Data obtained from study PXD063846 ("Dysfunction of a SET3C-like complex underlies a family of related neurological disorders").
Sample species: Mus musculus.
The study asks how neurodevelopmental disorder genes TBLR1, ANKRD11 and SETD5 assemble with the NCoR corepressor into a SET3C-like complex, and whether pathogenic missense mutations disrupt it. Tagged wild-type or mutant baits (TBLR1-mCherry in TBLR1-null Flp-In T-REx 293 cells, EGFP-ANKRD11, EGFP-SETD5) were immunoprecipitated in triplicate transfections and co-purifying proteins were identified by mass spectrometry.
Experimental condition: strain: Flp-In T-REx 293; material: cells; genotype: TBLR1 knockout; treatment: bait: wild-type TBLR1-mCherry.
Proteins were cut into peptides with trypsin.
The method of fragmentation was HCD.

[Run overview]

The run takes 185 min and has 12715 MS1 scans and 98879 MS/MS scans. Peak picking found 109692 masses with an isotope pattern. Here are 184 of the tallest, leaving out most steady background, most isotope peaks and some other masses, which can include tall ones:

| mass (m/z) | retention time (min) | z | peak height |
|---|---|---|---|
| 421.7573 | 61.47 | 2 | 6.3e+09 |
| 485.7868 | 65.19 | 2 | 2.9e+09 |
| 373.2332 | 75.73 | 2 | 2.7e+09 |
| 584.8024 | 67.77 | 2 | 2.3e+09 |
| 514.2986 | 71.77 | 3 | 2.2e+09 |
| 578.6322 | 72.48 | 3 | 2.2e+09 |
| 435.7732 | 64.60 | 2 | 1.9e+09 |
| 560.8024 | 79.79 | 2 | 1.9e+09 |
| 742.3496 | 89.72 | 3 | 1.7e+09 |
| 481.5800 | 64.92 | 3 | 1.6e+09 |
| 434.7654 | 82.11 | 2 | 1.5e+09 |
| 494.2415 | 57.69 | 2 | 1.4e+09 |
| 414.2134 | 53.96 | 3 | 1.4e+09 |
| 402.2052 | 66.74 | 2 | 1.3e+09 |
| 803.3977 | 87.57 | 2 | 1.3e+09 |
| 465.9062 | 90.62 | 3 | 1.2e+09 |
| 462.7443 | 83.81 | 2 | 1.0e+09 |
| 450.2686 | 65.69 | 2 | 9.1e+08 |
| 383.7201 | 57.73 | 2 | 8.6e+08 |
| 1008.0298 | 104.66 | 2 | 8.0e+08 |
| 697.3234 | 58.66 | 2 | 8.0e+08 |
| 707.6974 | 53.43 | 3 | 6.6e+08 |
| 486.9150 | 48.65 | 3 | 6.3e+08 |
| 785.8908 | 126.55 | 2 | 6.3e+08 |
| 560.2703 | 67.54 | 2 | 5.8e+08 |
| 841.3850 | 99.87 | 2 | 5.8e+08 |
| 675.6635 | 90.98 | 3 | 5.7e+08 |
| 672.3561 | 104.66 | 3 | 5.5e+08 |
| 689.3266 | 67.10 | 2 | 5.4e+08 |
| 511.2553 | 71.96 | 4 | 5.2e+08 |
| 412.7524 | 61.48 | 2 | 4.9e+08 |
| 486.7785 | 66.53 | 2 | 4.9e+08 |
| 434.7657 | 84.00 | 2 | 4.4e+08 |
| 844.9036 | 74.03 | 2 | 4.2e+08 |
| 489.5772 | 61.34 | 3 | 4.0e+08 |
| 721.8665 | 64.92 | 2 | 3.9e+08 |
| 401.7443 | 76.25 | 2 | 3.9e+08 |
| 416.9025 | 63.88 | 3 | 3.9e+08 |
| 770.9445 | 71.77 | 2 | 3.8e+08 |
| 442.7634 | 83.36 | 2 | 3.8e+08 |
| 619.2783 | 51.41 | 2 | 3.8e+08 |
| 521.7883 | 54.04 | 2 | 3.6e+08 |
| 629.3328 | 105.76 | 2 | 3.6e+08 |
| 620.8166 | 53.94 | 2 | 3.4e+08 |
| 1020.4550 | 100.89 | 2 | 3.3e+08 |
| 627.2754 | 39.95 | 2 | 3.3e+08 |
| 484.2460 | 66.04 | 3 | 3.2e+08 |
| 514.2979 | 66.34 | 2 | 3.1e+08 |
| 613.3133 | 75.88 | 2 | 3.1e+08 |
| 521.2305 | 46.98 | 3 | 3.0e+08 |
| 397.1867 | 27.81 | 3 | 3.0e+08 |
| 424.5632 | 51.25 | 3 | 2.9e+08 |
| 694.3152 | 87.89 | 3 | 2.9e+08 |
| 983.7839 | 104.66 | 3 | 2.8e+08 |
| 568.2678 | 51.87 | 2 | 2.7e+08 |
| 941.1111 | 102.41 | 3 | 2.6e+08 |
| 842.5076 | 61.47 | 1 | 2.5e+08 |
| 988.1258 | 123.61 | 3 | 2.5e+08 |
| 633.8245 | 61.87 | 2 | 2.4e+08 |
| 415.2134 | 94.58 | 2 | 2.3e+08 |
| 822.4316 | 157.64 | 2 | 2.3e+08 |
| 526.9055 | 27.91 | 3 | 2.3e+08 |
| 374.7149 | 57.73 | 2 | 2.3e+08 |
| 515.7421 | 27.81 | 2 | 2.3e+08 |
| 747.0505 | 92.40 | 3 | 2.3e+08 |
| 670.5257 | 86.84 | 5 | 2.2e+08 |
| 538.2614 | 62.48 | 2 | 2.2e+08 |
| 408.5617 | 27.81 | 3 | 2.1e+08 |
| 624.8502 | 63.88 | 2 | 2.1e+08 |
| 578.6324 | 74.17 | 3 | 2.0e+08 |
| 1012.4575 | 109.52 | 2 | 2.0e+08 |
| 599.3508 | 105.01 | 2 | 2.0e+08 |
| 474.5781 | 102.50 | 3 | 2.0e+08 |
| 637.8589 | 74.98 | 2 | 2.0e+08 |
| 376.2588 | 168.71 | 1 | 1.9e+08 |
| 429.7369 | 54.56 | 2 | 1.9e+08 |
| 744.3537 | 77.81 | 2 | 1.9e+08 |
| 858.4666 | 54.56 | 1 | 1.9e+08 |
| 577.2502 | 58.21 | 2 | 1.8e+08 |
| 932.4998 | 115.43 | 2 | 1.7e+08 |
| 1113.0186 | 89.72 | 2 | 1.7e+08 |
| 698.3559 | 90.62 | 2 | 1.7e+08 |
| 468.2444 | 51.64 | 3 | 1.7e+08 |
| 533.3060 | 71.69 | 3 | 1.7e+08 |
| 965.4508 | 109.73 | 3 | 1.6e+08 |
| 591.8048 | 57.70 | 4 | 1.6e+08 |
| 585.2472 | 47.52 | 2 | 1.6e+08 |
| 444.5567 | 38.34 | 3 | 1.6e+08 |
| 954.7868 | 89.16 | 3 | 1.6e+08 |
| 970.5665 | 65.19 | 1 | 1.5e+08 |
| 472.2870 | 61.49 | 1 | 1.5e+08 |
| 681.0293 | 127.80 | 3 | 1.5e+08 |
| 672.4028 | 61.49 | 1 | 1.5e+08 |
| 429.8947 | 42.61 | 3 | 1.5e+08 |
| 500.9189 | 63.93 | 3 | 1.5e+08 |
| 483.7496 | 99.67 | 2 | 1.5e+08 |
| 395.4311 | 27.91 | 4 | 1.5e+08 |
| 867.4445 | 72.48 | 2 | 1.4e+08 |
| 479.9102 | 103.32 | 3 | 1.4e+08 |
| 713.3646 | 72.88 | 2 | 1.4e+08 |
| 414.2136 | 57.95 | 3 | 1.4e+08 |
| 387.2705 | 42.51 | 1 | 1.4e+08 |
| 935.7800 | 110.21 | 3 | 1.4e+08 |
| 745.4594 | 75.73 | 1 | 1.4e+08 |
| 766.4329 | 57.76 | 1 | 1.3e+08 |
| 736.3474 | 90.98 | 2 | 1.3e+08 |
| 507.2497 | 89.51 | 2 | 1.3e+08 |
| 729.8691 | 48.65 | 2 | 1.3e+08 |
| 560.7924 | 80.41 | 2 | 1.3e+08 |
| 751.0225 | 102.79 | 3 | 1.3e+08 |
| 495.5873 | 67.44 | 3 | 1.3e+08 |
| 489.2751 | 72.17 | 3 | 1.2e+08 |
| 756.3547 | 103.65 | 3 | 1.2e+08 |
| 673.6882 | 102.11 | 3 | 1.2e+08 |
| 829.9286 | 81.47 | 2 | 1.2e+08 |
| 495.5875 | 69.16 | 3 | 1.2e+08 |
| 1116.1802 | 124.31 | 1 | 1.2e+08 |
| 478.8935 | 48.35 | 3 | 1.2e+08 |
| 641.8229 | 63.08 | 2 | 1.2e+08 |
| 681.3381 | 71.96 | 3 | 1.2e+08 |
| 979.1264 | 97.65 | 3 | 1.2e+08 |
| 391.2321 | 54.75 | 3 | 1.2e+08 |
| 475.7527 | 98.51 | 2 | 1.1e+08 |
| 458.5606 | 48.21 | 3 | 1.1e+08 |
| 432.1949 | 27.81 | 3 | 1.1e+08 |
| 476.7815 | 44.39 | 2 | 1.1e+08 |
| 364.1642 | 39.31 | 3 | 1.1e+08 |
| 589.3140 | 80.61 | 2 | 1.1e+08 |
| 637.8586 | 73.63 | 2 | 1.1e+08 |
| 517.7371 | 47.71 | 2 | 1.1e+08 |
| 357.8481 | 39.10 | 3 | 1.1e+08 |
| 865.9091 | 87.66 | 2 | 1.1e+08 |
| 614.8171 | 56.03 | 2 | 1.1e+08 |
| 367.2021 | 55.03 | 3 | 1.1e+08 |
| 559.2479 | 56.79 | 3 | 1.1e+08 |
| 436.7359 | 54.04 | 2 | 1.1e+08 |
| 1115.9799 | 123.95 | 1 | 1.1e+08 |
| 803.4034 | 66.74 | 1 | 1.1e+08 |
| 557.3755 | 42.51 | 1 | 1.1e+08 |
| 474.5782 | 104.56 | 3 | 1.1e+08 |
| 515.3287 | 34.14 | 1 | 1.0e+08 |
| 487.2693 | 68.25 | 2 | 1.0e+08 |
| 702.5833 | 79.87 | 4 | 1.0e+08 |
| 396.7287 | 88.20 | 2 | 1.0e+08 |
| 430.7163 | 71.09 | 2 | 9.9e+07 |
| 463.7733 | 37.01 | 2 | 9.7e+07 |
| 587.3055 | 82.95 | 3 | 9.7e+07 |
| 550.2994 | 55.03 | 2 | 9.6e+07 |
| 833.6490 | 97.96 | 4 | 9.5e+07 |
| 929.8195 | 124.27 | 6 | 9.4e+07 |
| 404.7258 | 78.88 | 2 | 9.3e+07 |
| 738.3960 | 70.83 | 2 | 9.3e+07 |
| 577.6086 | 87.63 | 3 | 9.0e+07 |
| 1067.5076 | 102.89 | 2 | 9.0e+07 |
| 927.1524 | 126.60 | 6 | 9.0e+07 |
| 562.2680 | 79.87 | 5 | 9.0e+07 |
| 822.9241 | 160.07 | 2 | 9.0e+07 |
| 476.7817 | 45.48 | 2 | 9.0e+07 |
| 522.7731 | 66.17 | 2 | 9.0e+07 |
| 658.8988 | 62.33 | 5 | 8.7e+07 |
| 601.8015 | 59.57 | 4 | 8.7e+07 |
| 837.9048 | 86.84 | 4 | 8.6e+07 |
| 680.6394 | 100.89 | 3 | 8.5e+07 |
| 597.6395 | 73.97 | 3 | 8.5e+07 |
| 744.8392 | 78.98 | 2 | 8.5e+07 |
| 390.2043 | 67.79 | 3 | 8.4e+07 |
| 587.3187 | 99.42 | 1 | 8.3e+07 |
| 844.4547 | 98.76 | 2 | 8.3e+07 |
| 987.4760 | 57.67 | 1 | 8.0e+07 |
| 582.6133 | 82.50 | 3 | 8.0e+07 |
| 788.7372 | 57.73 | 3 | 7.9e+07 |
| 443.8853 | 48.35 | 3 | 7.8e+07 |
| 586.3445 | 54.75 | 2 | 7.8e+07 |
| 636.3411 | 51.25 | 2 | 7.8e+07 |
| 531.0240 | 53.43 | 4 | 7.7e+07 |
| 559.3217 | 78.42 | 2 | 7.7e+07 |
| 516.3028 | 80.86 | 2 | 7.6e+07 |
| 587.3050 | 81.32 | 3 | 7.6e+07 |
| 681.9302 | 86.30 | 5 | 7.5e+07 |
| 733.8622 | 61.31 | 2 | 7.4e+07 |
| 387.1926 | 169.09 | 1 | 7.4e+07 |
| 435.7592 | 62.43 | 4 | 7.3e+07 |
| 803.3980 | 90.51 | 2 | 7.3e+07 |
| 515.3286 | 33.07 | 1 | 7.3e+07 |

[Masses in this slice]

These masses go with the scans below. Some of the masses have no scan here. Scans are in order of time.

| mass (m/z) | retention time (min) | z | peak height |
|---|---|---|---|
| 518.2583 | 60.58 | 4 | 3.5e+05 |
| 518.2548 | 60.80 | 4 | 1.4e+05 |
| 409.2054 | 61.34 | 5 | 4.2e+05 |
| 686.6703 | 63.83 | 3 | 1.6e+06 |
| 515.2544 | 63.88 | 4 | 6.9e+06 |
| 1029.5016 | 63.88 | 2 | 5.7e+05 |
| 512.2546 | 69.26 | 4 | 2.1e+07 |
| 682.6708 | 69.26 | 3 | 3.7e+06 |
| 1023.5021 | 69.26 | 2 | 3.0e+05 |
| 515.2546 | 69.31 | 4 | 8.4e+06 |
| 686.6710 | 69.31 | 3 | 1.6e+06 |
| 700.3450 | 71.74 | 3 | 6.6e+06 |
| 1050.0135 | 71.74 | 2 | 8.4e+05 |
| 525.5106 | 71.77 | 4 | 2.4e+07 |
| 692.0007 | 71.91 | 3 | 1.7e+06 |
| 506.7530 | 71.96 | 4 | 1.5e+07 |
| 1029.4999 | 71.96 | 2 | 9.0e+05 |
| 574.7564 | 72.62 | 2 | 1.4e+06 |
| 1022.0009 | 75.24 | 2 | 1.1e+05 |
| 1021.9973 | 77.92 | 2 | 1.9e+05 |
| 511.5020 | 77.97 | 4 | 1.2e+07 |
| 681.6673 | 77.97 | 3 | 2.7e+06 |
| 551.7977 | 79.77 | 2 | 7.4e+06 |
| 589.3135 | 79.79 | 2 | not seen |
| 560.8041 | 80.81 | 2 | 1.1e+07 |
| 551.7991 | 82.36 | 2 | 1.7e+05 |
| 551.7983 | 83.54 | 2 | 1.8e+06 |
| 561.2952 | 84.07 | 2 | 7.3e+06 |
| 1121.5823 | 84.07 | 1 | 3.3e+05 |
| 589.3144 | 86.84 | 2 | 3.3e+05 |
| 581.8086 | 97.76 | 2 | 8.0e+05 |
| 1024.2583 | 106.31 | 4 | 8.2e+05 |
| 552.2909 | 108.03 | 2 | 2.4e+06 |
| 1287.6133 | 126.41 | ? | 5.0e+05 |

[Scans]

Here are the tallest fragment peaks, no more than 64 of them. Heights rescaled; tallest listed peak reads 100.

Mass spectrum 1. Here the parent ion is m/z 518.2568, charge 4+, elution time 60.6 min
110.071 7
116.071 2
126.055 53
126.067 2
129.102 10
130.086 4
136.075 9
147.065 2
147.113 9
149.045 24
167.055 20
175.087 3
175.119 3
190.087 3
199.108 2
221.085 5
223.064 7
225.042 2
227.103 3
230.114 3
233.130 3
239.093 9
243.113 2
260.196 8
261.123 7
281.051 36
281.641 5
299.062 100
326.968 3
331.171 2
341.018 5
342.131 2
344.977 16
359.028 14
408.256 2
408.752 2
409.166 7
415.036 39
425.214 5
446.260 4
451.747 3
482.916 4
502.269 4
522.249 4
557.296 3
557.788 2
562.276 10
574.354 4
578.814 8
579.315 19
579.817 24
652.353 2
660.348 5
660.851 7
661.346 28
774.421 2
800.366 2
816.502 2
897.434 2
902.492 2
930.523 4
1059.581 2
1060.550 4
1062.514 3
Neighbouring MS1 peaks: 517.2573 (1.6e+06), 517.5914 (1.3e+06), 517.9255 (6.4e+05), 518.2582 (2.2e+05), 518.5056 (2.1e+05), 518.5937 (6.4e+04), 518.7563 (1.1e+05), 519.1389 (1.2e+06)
Peaks accounted for:
175.119 y1
425.214 y3
562.276 y4
281.641 y4^2+
661.346 y5
331.171 y5^2+
774.421 y6
902.492 y8
451.747 y8^2+
502.269 y9^2+
557.296 y10-H2O^2+
557.788 y10-NH3^2+
110.071 immonium H
136.075 immonium Y
Rank 1: (fo)-C(cam)VHIWNTQTGALVHSYR [doubtful, 35%]; or another sequence or form [leaning, 65%]

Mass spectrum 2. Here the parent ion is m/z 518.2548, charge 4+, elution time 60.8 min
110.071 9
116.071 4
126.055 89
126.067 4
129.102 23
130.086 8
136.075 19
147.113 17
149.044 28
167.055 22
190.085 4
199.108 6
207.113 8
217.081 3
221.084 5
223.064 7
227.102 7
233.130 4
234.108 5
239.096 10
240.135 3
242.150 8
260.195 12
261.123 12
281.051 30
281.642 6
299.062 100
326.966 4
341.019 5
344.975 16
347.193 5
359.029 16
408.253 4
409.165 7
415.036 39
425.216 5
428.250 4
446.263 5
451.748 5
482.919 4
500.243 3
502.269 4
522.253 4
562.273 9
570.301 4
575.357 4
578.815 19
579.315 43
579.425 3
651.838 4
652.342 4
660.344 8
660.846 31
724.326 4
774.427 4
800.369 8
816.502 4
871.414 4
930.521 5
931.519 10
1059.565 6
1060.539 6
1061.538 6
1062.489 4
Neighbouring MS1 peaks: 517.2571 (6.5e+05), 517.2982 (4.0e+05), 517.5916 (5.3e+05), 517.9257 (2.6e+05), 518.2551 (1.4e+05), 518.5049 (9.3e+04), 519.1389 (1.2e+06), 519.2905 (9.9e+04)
Peaks accounted for:
425.216 y3
562.273 y4
281.642 y4^2+
774.427 y6
451.748 y8^2+
502.269 y9^2+
724.326 b5
110.071 immonium H
136.075 immonium Y
Rank 1: (fo)-C(cam)VHIWNTQTGALVHSYR [doubtful, 35%]; or another sequence or form [leaning, 65%]

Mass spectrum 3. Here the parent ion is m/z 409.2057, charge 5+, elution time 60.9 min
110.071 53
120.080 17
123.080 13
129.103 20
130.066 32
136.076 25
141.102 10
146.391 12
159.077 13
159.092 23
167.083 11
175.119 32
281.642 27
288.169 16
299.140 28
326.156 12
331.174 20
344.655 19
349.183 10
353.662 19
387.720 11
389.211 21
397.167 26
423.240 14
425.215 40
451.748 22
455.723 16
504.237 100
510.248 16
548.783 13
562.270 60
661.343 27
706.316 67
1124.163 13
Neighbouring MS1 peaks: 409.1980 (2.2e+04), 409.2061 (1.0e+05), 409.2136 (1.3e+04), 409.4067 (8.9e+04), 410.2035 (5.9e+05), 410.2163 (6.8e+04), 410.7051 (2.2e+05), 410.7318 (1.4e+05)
Peaks accounted for:
175.119 y1
425.215 y3
562.270 y4
281.642 y4^2+
661.343 y5
331.174 y5^2+
387.720 y6^2+
423.240 y7^2+
451.748 y8^2+
397.167 b3
510.248 b4
159.077 internal TG
110.071 immonium H
136.076 immonium Y
159.092 immonium W
Rank 1: C(cam)VHIWNTQTGALVHSYR [confident, 99%]

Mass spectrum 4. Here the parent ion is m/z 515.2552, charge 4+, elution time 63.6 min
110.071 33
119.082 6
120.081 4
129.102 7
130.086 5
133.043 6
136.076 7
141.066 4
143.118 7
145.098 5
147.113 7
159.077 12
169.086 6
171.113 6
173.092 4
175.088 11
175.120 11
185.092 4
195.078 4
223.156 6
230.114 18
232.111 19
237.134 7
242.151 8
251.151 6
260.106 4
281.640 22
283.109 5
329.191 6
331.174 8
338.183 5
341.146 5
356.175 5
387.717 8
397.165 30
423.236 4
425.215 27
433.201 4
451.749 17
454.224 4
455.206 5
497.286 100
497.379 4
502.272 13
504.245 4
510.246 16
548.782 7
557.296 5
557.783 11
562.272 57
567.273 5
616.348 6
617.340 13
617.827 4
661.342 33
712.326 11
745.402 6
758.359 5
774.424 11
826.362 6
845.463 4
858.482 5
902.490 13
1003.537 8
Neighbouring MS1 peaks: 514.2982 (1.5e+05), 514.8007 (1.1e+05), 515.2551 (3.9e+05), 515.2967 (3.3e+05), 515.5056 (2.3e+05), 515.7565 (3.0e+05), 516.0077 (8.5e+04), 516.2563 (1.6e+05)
Compared with scan 3, the neutral mass is about 16.00 Da heavier. The peaks in common include scan 3's y3, y4, y4^2+, y5, y5^2+, y6^2+, y7^2+ and y8^2+.
Peaks accounted for:
175.120 y1
338.183 y2
425.215 y3
562.272 y4
281.640 y4^2+
661.342 y5
331.174 y5^2+
774.424 y6
387.717 y6^2+
845.463 y7
423.236 y7^2+
902.490 y8
451.749 y8^2+
1003.537 y9
502.272 y9^2+
260.106 b2
397.165 b3
510.246 b4
712.326 b5
826.362 b6
557.296 y10-H2O^2+
557.783 y10-NH3^2+
455.206 b7-H2O^2+
133.043 a1
232.111 a2
141.066 internal TG-H2O
159.077 internal TG
223.156 internal HI-CO
230.114 internal TQ
237.134 internal VH
242.151 internal GAL
251.151 internal HI
110.071 immonium H
136.076 immonium Y
Rank 1: C(cam)VHIW(ox)NTQTGALVHSYR [fairly confident, 90%]

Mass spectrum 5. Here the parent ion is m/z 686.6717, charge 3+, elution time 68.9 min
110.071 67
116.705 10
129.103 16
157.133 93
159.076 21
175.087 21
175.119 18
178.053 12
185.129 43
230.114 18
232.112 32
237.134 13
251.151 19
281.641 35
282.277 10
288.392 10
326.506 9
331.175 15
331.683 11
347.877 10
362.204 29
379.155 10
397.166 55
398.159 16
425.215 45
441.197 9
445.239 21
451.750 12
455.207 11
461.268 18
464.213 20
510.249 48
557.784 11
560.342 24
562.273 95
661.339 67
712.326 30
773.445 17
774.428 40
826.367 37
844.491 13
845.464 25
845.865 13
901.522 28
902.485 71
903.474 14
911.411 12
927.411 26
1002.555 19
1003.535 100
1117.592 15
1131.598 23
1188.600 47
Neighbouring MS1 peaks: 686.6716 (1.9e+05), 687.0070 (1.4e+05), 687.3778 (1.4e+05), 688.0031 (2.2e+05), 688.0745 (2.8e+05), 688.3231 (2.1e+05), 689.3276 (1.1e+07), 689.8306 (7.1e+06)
Same neutral mass as scan 4, at another charge, but 5 min later. Recurring here: scan 4's y4^2+, y5, y5^2+, y6, y7, y8, y8^2+ and y9.
Peaks accounted for:
175.119 y1
425.215 y3
562.273 y4
281.641 y4^2+
661.339 y5
331.175 y5^2+
774.428 y6
845.464 y7
902.485 y8
451.750 y8^2+
1003.535 y9
1131.598 y10
397.166 b3
510.249 b4
712.326 b5
826.367 b6
927.411 b7
464.213 b7^2+
557.784 y10-NH3^2+
379.155 b3-H2O
455.207 b7-H2O^2+
232.112 a2
157.133 internal AL-CO
159.076 internal TG
185.129 internal AL
230.114 internal TQ
237.134 internal VH
251.151 internal HI
110.071 immonium H
Rank 1: C(cam)VHIW(ox)NTQTGALVHSYR [fairly confident, 90%]

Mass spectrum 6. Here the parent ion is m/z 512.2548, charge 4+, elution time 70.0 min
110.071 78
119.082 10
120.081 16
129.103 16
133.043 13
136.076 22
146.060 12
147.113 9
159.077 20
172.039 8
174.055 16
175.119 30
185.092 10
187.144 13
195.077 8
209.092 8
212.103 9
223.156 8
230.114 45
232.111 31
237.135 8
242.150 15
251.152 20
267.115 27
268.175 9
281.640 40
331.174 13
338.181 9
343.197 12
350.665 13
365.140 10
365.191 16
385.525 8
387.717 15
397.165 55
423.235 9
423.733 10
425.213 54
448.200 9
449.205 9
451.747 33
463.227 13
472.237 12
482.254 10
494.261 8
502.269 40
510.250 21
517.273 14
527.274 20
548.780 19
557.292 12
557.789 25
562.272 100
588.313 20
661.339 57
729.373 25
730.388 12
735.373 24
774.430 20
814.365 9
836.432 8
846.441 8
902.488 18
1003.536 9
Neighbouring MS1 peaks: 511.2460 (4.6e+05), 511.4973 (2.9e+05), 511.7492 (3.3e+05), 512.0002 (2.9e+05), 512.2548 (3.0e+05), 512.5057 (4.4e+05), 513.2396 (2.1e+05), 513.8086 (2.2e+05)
Relative to scan 3, the neutral mass is about 4.00 Da heavier. Recurring here: scan 3's y3, y4, y4^2+, y5, y5^2+, y6^2+, y7^2+ and y8^2+.
Peaks accounted for:
175.119 y1
338.181 y2
425.213 y3
562.272 y4
281.640 y4^2+
661.339 y5
331.174 y5^2+
774.430 y6
387.717 y6^2+
423.235 y7^2+
902.488 y8
451.747 y8^2+
1003.536 y9
502.269 y9^2+
397.165 b3
510.250 b4
350.665 b5^2+
814.365 b6
557.292 y10-H2O^2+
557.789 y10-NH3^2+
449.205 b7-H2O^2+
133.043 a1
232.111 a2
482.254 a4
159.077 internal TG
212.103 internal TQ-H2O
223.156 internal HI-CO
230.114 internal TQ
237.135 internal VH
242.150 internal GAL
251.152 internal HI
343.197 internal TGAL
110.071 immonium H
136.076 immonium Y
423.733 y7^2+ 13C
Rank 1: C(cam)VHIW(kyn)NTQTGALVHSYR [fairly confident, 90%]

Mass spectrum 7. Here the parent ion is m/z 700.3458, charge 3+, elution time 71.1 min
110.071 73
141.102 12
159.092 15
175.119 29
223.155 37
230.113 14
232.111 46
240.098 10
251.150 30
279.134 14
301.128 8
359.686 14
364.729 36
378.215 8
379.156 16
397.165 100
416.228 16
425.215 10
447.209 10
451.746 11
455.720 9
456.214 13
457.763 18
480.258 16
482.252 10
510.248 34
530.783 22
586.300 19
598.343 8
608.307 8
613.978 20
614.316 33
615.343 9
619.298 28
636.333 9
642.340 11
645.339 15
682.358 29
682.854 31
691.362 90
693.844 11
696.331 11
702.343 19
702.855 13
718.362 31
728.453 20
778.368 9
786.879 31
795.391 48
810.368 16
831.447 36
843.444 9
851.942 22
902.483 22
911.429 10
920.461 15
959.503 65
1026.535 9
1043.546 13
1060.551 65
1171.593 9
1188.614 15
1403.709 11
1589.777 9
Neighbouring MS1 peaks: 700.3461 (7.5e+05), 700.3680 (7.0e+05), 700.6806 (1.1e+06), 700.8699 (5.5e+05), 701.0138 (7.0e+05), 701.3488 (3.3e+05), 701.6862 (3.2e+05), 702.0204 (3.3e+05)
Compared with scan 3, the neutral mass is about 57.02 Da heavier. Recurring here: scan 3's b3, b4, y1 and y3. Moved by the same mass, divided by the ion's charge: that scan's y4 to 619.298, y5 to 718.362, y5^2+ to 359.686, y6^2+ to 416.228, y7^2+ to 451.746.
Peaks accounted for:
175.119 y1
425.215 y3
619.298 y4
718.362 y5
359.686 y5^2+
831.447 y6
416.228 y6^2+
902.483 y7
451.746 y7^2+
959.503 y8
480.258 y8^2+
1060.551 y9
530.783 y9^2+
1188.614 y10
645.339 y11^2+
1403.709 y12
702.343 y12^2+
1589.777 y13
795.391 y13^2+
851.942 y14^2+
920.461 y15^2+
613.978 y15^3+
397.165 b3
510.248 b4
696.331 b5
810.368 b6
911.429 b7
456.214 b7^2+
1043.546 y9-NH3
1171.593 y10-NH3
586.300 y10-NH3^2+
636.333 y11-H2O^2+
693.844 y12-NH3^2+
786.879 y13-NH3^2+
379.156 b3-H2O
447.209 b7-H2O^2+
232.111 a2
482.252 a4
223.155 internal HI-CO
230.113 internal TQ
251.150 internal HI
301.128 internal WN
110.071 immonium H
159.092 immonium W
614.316 y15^3+ 13C
Rank 1: C(cam)VHIWNTQTGALVH(cam)SYR [fairly confident, 90%]

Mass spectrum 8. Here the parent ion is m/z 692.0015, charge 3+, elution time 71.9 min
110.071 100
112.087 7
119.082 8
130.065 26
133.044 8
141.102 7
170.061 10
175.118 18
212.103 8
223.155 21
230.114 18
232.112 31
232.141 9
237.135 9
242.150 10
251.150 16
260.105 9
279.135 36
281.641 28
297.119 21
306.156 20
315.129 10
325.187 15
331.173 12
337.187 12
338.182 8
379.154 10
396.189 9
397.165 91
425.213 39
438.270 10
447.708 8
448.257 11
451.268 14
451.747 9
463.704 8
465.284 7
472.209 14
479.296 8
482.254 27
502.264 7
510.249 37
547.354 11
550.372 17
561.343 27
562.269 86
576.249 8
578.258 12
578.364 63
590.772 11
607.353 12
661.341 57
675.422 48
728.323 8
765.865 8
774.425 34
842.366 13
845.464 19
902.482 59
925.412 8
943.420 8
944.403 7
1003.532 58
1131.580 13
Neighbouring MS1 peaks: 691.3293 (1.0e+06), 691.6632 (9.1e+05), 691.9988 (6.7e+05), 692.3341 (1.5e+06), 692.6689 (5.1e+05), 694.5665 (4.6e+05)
Compared with scan 7, the neutral mass is about 25.03 Da lighter. Shared peaks include scan 7's b3, b4, y1 and y3.
Peaks accounted for:
175.118 y1
338.182 y2
425.213 y3
562.269 y4
281.641 y4^2+
661.341 y5
331.173 y5^2+
774.425 y6
845.464 y7
902.482 y8
451.747 y8^2+
1003.532 y9
502.264 y9^2+
1131.580 y10
260.105 b2
397.165 b3
510.249 b4
728.323 b5
842.366 b6
943.420 b7
472.209 b7^2+
379.154 b3-H2O
925.412 b7-H2O
578.258 b9-NH3^2+
133.044 a1
232.112 a2
482.254 a4
212.103 internal TQ-H2O
223.155 internal HI-CO
230.114 internal TQ
237.135 internal VH
242.150 internal GAL
251.150 internal HI
110.071 immonium H
112.087 immonium R-NH3
Rank 1: C(cam)VHIW(diox)NTQTGALVHSYR [fairly confident, 90%]

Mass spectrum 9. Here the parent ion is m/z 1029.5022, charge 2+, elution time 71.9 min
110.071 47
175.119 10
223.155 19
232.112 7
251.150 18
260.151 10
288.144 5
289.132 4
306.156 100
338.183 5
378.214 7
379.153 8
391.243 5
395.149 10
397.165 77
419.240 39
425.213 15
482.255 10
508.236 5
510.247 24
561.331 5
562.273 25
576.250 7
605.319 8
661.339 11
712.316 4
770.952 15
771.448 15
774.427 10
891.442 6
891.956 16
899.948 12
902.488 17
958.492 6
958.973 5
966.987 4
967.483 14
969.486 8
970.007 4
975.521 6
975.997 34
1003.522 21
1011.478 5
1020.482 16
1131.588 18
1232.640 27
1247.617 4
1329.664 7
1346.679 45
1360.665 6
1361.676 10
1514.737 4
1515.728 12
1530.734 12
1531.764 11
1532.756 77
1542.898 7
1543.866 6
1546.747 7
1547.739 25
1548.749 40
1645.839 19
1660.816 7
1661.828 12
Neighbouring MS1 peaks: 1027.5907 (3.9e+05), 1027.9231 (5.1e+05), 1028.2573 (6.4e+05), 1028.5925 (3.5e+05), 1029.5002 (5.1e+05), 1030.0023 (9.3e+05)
The same neutral mass as scan 4, at another charge, but 8 min later. The peaks in common include that scan's y1, y2, y3, y4, y5, y6, y8 and y9.
Peaks accounted for:
175.119 y1
338.183 y2
425.213 y3
562.273 y4
661.339 y5
774.427 y6
902.488 y8
1003.522 y9
1131.588 y10
1232.640 y11
1346.679 y12
1548.749 y13
1661.828 y14
899.948 y15^2+
397.165 b3
510.247 b4
712.316 b5
1329.664 y12-NH3
1530.734 y13-H2O
891.442 y15-NH3^2+
379.153 b3-H2O
232.112 a2
482.255 a4
1020.482 precursor-H2O^2+
223.155 internal HI-CO
251.150 internal HI
110.071 immonium H
Rank 1: C(cam)VHIW(ox)NTQTGALVHSYR [leaning, 75%]; or another sequence or form [doubtful, 25%]

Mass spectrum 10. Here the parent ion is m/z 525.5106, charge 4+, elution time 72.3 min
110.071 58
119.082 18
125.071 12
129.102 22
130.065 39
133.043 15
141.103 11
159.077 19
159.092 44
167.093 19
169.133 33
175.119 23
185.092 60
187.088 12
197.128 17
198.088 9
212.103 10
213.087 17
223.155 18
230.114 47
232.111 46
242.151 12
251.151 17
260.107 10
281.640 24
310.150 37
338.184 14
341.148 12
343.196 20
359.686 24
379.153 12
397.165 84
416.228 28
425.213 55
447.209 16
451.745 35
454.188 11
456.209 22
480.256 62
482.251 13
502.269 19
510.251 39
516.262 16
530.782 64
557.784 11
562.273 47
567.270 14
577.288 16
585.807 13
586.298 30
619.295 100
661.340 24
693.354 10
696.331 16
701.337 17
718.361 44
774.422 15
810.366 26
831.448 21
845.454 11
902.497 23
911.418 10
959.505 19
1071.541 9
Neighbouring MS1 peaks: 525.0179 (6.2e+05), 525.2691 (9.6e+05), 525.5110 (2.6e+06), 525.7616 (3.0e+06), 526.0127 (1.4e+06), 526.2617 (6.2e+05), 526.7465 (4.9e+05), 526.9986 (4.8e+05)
Same neutral mass as scan 7, at another charge. Recurring here: scan 7's y5^2+, y6, y6^2+, y7, y7^2+, y8, y8^2+ and y9^2+.
Peaks accounted for:
175.119 y1
338.184 y2
425.213 y3
619.295 y4
310.150 y4^2+
718.361 y5
359.686 y5^2+
831.448 y6
416.228 y6^2+
902.497 y7
451.745 y7^2+
959.505 y8
480.256 y8^2+
530.782 y9^2+
260.107 b2
397.165 b3
510.251 b4
696.331 b5
810.366 b6
911.418 b7
456.209 b7^2+
701.337 y5-NH3
585.807 y10-H2O^2+
586.298 y10-NH3^2+
693.354 y12-H2O^2+
379.153 b3-H2O
447.209 b7-H2O^2+
133.043 a1
232.111 a2
159.077 internal TG
212.103 internal TQ-H2O
223.155 internal HI-CO
230.114 internal TQ
242.151 internal GAL
251.151 internal HI
343.196 internal TGAL
110.071 immonium H
159.092 immonium W
Rank 1: C(cam)VHIWNTQTGALVH(cam)SYR [leaning, 75%]; or another sequence or form [doubtful, 25%]

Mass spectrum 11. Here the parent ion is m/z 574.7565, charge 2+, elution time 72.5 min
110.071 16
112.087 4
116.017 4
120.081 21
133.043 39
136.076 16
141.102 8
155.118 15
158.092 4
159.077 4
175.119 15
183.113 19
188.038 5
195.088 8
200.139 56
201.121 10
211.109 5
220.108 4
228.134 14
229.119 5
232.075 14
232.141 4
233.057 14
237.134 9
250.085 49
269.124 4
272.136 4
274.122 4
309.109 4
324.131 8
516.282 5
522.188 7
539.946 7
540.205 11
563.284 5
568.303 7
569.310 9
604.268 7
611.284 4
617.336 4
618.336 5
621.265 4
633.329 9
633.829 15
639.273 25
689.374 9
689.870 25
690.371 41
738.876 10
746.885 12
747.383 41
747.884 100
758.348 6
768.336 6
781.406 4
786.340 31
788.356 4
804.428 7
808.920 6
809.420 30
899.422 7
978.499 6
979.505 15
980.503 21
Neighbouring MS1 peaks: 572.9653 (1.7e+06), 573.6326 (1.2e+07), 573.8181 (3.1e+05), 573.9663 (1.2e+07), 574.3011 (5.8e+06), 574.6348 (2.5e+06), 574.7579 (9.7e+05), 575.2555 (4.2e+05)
Peaks accounted for:
250.085 y2
195.088 b2
324.131 b3
540.205 b5
639.273 b6
786.340 b7
899.422 b8
232.075 y2-H2O
621.265 b6-H2O
768.336 b7-H2O
758.348 a7
110.071 immonium H
120.081 immonium F
133.043 immonium C(cam)
Rank 1: GHESEVFIC(cam)A [confident, 99%]

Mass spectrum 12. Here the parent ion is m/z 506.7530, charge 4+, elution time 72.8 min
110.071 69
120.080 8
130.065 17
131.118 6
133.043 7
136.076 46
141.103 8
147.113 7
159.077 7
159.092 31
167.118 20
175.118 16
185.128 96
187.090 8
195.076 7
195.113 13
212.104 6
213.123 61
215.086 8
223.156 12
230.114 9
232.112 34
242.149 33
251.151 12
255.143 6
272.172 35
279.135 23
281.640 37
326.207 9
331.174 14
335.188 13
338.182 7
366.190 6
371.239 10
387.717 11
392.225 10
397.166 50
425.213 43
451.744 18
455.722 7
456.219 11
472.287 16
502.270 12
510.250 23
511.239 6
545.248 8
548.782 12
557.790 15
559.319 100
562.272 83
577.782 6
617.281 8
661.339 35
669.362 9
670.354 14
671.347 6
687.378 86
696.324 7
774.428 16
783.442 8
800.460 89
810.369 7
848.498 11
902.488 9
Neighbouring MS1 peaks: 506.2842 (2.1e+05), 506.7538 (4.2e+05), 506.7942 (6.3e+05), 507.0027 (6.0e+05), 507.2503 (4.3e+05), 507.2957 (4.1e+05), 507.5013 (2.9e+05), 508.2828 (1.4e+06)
Against scan 3, the neutral mass is about 18.01 Da lighter. Recurring here: that scan's y1, y3, y4, y4^2+, y5, y5^2+, y6^2+ and y8^2+.
Peaks accounted for:
175.118 y1
338.182 y2
425.213 y3
562.272 y4
281.640 y4^2+
661.339 y5
331.174 y5^2+
774.428 y6
387.717 y6^2+
902.488 y8
451.744 y8^2+
502.270 y9^2+
335.188 y9^3+
397.166 b3
510.250 b4
696.324 b5
810.369 b6
511.239 b8^2+
545.248 y4-NH3
557.790 y10-NH3^2+
617.281 b11-NH3^2+
133.043 a1
232.112 a2
159.077 internal TG
185.128 internal AL
212.104 internal T(-h2o)Q
223.156 internal HI-CO
230.114 internal QT
242.149 internal GAL
251.151 internal HI
110.071 immonium H
136.076 immonium Y
159.092 immonium W
Rank 1: C(cam)VHIWNT(-h2o)QTGALVHSYR [leaning, 80%]; or another sequence or form [doubtful, 20%]

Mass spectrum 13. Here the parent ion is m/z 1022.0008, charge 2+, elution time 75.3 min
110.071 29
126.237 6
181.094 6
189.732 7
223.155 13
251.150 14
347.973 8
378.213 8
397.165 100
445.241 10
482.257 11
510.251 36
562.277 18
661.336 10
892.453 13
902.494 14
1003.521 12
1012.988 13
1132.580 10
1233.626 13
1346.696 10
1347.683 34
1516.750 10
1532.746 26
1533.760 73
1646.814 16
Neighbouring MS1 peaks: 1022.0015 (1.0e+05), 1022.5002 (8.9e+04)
Compared with scan 3, the neutral mass is about 0.99 Da heavier. Recurring here: that scan's b3, b4, y4 and y5.
Peaks accounted for:
562.277 y4
661.336 y5
902.494 y8
1003.521 y9
1132.580 y10
1233.626 y11
1347.683 y12
1533.760 y13
1646.814 y14
892.453 y15^2+
397.165 b3
510.251 b4
482.257 a4
1012.988 precursor-H2O^2+
223.155 internal HI-CO
251.150 internal HI
110.071 immonium H
Rank 1: C(cam)VHIWNTQ(deam)TGALVHSYR [confident, 98%]

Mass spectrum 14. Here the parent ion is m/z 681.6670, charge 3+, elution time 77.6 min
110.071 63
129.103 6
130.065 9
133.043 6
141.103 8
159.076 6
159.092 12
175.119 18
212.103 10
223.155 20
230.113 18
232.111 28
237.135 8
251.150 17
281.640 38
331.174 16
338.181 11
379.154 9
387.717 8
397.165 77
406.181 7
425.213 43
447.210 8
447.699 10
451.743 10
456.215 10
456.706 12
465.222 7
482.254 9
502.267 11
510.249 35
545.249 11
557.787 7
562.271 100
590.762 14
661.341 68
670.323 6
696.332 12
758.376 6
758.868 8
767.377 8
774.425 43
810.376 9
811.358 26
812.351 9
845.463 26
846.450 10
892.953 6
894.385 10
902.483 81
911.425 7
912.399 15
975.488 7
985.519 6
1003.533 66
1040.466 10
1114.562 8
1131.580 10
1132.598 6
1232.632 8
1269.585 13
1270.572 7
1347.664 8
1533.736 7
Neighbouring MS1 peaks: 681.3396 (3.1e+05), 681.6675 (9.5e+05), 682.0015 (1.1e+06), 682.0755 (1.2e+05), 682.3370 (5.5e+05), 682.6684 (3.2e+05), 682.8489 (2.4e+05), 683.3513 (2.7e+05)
The same neutral mass as scan 13, at another charge, but 2 min later. A modification may sit on another residue here, which would move the fragments between the two sites. The peaks in common include scan 13's b3, b4, y4, y5, y8, y9, y12 and y13.
Peaks accounted for:
175.119 y1
338.181 y2
425.213 y3
562.271 y4
281.640 y4^2+
661.341 y5
331.174 y5^2+
774.425 y6
387.717 y6^2+
845.463 y7
902.483 y8
451.743 y8^2+
1003.533 y9
502.267 y9^2+
1131.580 y10
1232.632 y11
1347.664 y12
1533.736 y13
767.377 y13^2+
397.165 b3
510.249 b4
696.332 b5
811.358 b6
406.181 b6^2+
912.399 b7
456.706 b7^2+
1040.466 b8
545.249 y4-NH3
985.519 y9-H2O
1114.562 y10-NH3
557.787 y10-NH3^2+
758.376 y13-H2O^2+
758.868 y13-NH3^2+
379.154 b3-H2O
894.385 b7-H2O
447.699 b7-H2O^2+
590.762 b10-H2O^2+
133.043 a1
232.111 a2
482.254 a4
159.076 internal TG
212.103 internal TQ-H2O
223.155 internal HI-CO
230.113 internal TQ
237.135 internal VH
251.150 internal HI
110.071 immonium H
159.092 immonium W
Rank 1: C(cam)VHIWN(deam)TQTGALVHSYR [confident, 99%]

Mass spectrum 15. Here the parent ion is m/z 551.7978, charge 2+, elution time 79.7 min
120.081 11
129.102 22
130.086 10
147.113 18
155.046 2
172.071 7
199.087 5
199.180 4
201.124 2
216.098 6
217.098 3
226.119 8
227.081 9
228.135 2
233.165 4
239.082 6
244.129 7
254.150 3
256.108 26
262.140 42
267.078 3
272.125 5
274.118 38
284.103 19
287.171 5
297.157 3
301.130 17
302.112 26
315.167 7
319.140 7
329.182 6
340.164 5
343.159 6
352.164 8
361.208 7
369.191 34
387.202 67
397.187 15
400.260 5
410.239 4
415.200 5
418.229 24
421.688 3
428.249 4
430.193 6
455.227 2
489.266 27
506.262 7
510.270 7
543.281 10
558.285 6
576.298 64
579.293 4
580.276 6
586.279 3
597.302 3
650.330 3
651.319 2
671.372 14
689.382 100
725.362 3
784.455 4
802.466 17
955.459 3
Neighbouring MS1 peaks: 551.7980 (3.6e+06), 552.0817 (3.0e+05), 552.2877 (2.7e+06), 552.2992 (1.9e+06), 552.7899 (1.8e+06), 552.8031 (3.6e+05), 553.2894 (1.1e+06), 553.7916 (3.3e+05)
Peaks accounted for: no assignments
Rank 1: no peptide assigned

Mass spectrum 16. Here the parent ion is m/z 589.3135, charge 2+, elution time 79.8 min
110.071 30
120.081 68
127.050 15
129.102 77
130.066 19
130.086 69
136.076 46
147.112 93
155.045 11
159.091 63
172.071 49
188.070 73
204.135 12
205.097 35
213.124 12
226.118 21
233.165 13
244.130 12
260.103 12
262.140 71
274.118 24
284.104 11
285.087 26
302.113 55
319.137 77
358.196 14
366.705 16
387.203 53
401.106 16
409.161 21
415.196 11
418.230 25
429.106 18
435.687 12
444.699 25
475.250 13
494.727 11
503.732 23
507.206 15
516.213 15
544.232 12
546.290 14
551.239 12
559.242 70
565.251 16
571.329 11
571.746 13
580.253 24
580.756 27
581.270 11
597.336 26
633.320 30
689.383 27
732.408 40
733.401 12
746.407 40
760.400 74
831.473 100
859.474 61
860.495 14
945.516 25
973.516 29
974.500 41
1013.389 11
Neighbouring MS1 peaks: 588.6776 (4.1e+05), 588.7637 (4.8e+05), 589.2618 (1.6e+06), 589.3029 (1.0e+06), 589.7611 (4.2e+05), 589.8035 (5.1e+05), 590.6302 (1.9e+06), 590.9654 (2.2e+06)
Peaks accounted for: no assignments
Rank 1: unassigned

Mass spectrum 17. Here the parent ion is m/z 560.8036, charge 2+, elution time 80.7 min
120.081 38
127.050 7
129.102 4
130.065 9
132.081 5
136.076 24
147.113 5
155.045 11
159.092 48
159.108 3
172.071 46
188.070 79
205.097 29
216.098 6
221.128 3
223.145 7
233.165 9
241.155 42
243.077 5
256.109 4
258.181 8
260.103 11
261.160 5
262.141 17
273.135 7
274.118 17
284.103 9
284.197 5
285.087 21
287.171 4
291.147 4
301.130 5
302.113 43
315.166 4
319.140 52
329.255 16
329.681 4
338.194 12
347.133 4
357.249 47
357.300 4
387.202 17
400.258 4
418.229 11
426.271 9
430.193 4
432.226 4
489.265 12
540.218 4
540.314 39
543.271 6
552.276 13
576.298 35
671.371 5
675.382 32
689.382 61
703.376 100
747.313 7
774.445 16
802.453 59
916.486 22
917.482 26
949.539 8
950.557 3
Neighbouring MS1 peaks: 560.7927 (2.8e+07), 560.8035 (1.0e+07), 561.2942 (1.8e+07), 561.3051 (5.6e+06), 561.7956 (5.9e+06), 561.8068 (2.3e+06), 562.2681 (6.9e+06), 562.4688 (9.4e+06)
Peaks accounted for:
147.113 y1
262.141 y2
418.229 y4
489.265 y5
576.298 y6
689.382 y7
949.539 y9
172.071 b2
319.140 b3
432.226 b4
703.376 b7
129.102 y1-H2O
671.371 y7-H2O
155.045 b2-NH3
301.130 b3-H2O
302.113 b3-NH3
291.147 a3
675.382 a7
216.098 internal SAG
233.165 internal FI-CO
261.160 internal FI
315.166 internal SAGV
120.081 immonium F
Rank 1: GNFILSAGVDK [confident, 99%]

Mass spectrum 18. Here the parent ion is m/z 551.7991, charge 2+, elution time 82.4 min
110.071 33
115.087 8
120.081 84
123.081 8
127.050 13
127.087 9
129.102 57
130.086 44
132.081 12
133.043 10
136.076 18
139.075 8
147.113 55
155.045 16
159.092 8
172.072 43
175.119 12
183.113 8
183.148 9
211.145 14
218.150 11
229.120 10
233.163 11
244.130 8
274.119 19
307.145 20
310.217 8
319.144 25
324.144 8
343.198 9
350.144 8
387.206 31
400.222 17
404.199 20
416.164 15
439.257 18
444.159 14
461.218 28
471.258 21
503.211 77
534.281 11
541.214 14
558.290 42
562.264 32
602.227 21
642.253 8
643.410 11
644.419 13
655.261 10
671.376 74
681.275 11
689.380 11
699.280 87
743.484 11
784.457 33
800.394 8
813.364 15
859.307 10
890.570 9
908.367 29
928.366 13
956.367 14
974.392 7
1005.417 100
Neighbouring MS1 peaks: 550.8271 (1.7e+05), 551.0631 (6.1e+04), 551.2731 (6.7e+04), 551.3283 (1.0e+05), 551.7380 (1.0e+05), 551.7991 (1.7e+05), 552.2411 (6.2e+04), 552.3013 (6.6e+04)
Compared with scan 17, this peptide measures about 18.01 Da lighter. The peaks in common include scan 17's b2, b3 and y1. Shifted by that mass: that scan's y2 to 244.130, y4 to 400.222, y5 to 471.258, y6 to 558.290, y7 to 671.376.
Peaks accounted for:
147.113 y1
244.130 y2
343.198 y3
400.222 y4
471.258 y5
558.290 y6
671.376 y7
784.457 y8
172.072 b2
319.144 b3
129.102 y1-H2O
130.086 y1-NH3
155.045 b2-NH3
120.081 immonium F
Rank 1: GNFILSAGVD(-h2o)K [fairly confident, 90%]

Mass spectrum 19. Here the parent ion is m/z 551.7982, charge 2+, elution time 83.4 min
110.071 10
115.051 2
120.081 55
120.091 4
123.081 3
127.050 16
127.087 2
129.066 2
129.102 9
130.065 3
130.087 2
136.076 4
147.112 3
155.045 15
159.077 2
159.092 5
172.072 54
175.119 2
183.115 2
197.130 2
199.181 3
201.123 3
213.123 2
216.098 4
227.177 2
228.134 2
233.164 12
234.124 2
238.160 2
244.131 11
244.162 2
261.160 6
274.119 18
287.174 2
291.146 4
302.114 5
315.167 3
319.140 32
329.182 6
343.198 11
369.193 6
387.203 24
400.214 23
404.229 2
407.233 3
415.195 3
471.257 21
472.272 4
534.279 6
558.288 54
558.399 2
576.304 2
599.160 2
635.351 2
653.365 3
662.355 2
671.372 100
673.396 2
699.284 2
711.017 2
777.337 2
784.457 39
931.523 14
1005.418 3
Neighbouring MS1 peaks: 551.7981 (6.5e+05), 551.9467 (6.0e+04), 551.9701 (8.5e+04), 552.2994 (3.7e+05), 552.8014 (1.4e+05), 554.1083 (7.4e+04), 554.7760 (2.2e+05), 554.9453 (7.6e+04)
Same precursor as scan 18. Recurring here: scan 18's y1, y2, y3, y4, y5, y6, y7 and y8.
Peaks accounted for:
147.112 y1
244.131 y2
343.198 y3
400.214 y4
471.257 y5
558.288 y6
671.372 y7
784.457 y8
931.523 y9
172.072 b2
319.140 b3
129.102 y1-H2O
130.087 y1-NH3
653.365 y7-H2O
155.045 b2-NH3
302.114 b3-NH3
415.195 b4-NH3
291.146 a3
129.066 internal AG
159.077 internal SA
183.115 internal LS-H2O
199.181 internal IL-CO
201.123 internal LS
216.098 internal SAG
227.177 internal IL
228.134 internal AGV
233.164 internal FI-CO
261.160 internal FI
315.167 internal SAGV
329.182 internal LSAG
120.081 immonium F
Rank 1: GNFILSAGVD(-h2o)K [fairly confident, 90%]

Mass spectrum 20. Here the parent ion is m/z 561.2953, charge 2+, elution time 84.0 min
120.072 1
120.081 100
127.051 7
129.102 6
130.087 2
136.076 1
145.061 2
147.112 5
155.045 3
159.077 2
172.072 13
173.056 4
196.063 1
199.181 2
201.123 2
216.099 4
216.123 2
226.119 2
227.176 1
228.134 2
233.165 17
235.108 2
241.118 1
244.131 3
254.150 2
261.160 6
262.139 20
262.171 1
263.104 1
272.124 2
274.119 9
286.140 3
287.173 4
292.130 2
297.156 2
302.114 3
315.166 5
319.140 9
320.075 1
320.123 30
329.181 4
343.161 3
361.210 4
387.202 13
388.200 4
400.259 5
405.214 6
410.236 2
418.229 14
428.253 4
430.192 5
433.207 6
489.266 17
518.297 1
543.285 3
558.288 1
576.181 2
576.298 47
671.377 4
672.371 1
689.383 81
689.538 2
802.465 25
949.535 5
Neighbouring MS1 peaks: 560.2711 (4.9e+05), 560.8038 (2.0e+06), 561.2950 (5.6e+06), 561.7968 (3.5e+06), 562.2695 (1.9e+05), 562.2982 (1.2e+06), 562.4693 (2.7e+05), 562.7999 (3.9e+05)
Relative to scan 17, this peptide measures about 0.98 Da heavier. The peaks in common include that scan's y1, y2, y4, y5, y6, y7 and y9. Shifted by that mass: that scan's b2 to 173.056, b3 to 320.123, b4 to 433.207.
Peaks accounted for:
147.112 y1
262.139 y2
361.210 y3
418.229 y4
489.266 y5
576.298 y6
689.383 y7
802.465 y8
949.535 y9
173.056 b2
320.123 b3
433.207 b4
129.102 y1-H2O
130.087 y1-NH3
244.131 y2-H2O
558.288 y6-H2O
671.377 y7-H2O
155.045 b2-H2O
302.114 b3-H2O
145.061 a2
292.130 a3
405.214 a4
159.077 internal SA
199.181 internal IL-CO
201.123 internal LS
216.099 internal SAG
227.176 internal IL
228.134 internal AGV
233.165 internal FI-CO
235.108 internal N(deam)F-CO
261.160 internal FI
263.104 internal N(deam)F
272.124 internal GVD
315.166 internal SAGV
329.181 internal LSAG
343.161 internal AGVD
120.081 immonium F
Rank 1: GN(deam)FILSAGVDK [confident, 98%]

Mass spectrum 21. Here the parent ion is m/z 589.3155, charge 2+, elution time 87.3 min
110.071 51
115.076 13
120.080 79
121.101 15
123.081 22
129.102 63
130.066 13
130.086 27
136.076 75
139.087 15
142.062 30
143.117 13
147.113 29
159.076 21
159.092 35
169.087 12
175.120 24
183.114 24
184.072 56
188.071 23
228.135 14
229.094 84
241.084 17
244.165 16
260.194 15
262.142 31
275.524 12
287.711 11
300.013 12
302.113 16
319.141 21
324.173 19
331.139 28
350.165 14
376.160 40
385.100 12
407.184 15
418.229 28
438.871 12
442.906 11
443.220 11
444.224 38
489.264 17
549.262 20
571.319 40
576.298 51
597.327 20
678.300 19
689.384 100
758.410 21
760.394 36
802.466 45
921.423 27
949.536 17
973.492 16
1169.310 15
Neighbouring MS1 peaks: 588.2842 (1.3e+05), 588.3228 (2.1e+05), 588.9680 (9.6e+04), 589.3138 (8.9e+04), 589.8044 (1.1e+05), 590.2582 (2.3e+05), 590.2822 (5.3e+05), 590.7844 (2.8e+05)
Relative to scan 17, the neutral mass is about 57.02 Da heavier. Shared peaks include scan 17's y1, y2, y4, y5, y6, y7 and y9. Shifted by that mass: that scan's b2 to 229.094, b3 to 376.160, b7 to 760.394.
Peaks accounted for:
147.113 y1
262.142 y2
418.229 y4
489.264 y5
576.298 y6
689.384 y7
802.466 y8
949.536 y9
229.094 b2
376.160 b3
760.394 b7
129.102 y1-H2O
130.086 y1-NH3
228.135 internal AGV
120.080 immonium F
Rank 1: (cam)-GNFILSAGVDK [leaning, 70%]; or another sequence or form [doubtful, 30%]

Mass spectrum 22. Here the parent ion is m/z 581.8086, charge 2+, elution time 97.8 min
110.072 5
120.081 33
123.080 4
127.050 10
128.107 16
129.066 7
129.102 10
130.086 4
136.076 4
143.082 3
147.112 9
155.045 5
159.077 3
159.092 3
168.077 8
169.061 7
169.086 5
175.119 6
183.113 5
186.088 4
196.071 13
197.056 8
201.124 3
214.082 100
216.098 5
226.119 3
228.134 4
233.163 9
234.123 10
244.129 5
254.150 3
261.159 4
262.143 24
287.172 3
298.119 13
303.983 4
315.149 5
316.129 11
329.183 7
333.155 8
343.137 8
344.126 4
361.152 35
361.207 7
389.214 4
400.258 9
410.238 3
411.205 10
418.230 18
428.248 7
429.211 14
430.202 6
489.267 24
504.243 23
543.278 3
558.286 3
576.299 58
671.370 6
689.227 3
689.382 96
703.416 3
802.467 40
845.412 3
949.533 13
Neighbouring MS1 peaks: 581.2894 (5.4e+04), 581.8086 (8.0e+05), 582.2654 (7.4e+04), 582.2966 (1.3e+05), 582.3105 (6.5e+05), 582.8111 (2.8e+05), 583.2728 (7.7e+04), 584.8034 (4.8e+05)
Against scan 17, the neutral mass is about 42.01 Da heavier. The peaks in common include that scan's y1, y2, y4, y5, y6, y7 and y9. Moved by the same mass: that scan's b2 to 214.082, b3 to 361.152.
Peaks accounted for:
147.112 y1
262.143 y2
361.207 y3
418.230 y4
489.267 y5
576.299 y6
689.382 y7
802.467 y8
949.533 y9
214.082 b2
361.152 b3
129.102 y1-H2O
130.086 y1-NH3
244.129 y2-H2O
558.286 y6-H2O
671.370 y7-H2O
196.071 b2-H2O
197.056 b2-NH3
343.137 b3-H2O
344.126 b3-NH3
186.088 a2
333.155 a3
129.066 internal AG
159.077 internal SA
183.113 internal LS-H2O
201.124 internal LS
216.098 internal SAG
228.134 internal AGV
233.163 internal FI-CO
261.159 internal FI
329.183 internal LSAG
120.081 immonium F
Rank 1: (ac)-GNFILSAGVDK [leaning, 75%]; or another sequence or form [doubtful, 25%]

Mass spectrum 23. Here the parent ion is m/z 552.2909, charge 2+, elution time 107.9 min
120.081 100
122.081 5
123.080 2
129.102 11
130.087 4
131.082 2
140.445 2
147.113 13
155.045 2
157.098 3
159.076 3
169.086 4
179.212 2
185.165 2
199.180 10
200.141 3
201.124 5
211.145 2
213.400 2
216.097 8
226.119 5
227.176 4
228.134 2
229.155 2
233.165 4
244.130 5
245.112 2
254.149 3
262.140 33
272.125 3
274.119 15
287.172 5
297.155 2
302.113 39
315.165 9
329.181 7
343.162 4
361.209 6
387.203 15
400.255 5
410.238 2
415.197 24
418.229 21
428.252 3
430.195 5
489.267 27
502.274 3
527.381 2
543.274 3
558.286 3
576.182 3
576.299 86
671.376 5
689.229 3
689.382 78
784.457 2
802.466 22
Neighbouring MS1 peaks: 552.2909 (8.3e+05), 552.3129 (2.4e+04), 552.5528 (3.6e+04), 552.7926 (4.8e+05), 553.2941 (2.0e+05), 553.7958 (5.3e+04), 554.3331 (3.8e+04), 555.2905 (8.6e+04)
Compared with scan 17, the neutral mass is about 17.03 Da lighter. Recurring here: scan 17's y1, y2, y4, y5, y6 and y7. Moved by the same mass: that scan's b2 to 155.045, b3 to 302.113, b4 to 415.197.
Peaks accounted for:
147.113 y1
262.140 y2
361.209 y3
418.229 y4
489.267 y5
576.299 y6
689.382 y7
802.466 y8
155.045 b2
302.113 b3
415.197 b4
129.102 y1-H2O
130.087 y1-NH3
244.130 y2-H2O
245.112 y2-NH3
558.286 y6-H2O
671.376 y7-H2O
784.457 y8-H2O
274.119 a3
387.203 a4
131.082 internal SA-CO
157.098 internal GV
159.076 internal SA
199.180 internal IL-CO
201.124 internal LS
216.097 internal SAG
227.176 internal IL
228.134 internal AGV
272.125 internal GVD
315.165 internal SAGV
329.181 internal LSAG
343.162 internal AGVD
120.081 immonium F
Rank 1: GN(-nh3)FILSAGVDK [leaning, 70%]; or another sequence or form [doubtful, 30%]

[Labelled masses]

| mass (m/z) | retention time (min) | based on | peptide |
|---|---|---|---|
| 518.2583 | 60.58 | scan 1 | (fo)-C(cam)VHIWNTQTGALVHSYR (only a guess) |
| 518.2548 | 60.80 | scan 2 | (fo)-C(cam)VHIWNTQTGALVHSYR (only a guess) |
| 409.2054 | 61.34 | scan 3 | C(cam)VHIWNTQTGALVHSYR |
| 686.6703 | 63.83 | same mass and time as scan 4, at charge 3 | C(cam)VHIW(ox)NTQTGALVHSYR |
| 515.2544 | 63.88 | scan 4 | C(cam)VHIW(ox)NTQTGALVHSYR |
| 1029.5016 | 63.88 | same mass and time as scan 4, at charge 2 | C(cam)VHIW(ox)NTQTGALVHSYR |
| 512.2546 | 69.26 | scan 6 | C(cam)VHIW(kyn)NTQTGALVHSYR |
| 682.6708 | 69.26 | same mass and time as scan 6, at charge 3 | C(cam)VHIW(kyn)NTQTGALVHSYR |
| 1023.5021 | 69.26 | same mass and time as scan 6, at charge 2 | C(cam)VHIW(kyn)NTQTGALVHSYR |
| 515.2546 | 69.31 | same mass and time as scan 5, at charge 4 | C(cam)VHIW(ox)NTQTGALVHSYR |
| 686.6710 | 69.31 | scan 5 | C(cam)VHIW(ox)NTQTGALVHSYR |
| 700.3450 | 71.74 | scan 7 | C(cam)VHIWNTQTGALVH(cam)SYR |
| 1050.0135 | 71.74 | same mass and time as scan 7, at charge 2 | C(cam)VHIWNTQTGALVH(cam)SYR |
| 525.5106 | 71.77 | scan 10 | C(cam)VHIWNTQTGALVH(cam)SYR (uncertain) |
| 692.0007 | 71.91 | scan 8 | C(cam)VHIW(diox)NTQTGALVHSYR |
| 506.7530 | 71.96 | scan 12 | C(cam)VHIWNT(-h2o)QTGALVHSYR (uncertain) |
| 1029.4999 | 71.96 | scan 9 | C(cam)VHIW(ox)NTQTGALVHSYR (uncertain) |
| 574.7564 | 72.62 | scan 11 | GHESEVFIC(cam)A |
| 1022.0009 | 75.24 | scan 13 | C(cam)VHIWNTQ(deam)TGALVHSYR |
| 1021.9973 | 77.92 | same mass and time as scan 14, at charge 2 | C(cam)VHIWN(deam)TQTGALVHSYR |
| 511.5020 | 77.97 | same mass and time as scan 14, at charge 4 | C(cam)VHIWN(deam)TQTGALVHSYR |
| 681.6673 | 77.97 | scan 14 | C(cam)VHIWN(deam)TQTGALVHSYR |
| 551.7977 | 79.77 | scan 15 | unknown |
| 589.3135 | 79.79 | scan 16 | unknown |
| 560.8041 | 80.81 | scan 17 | GNFILSAGVDK |
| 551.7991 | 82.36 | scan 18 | GNFILSAGVD(-h2o)K |
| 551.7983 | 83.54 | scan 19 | GNFILSAGVD(-h2o)K |
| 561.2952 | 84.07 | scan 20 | GN(deam)FILSAGVDK |
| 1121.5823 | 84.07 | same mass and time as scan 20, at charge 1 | GN(deam)FILSAGVDK |
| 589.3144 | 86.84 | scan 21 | (cam)-GNFILSAGVDK (uncertain) |
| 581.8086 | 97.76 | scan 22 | (ac)-GNFILSAGVDK (uncertain) |
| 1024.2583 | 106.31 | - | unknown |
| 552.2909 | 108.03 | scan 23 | GN(-nh3)FILSAGVDK (uncertain) |
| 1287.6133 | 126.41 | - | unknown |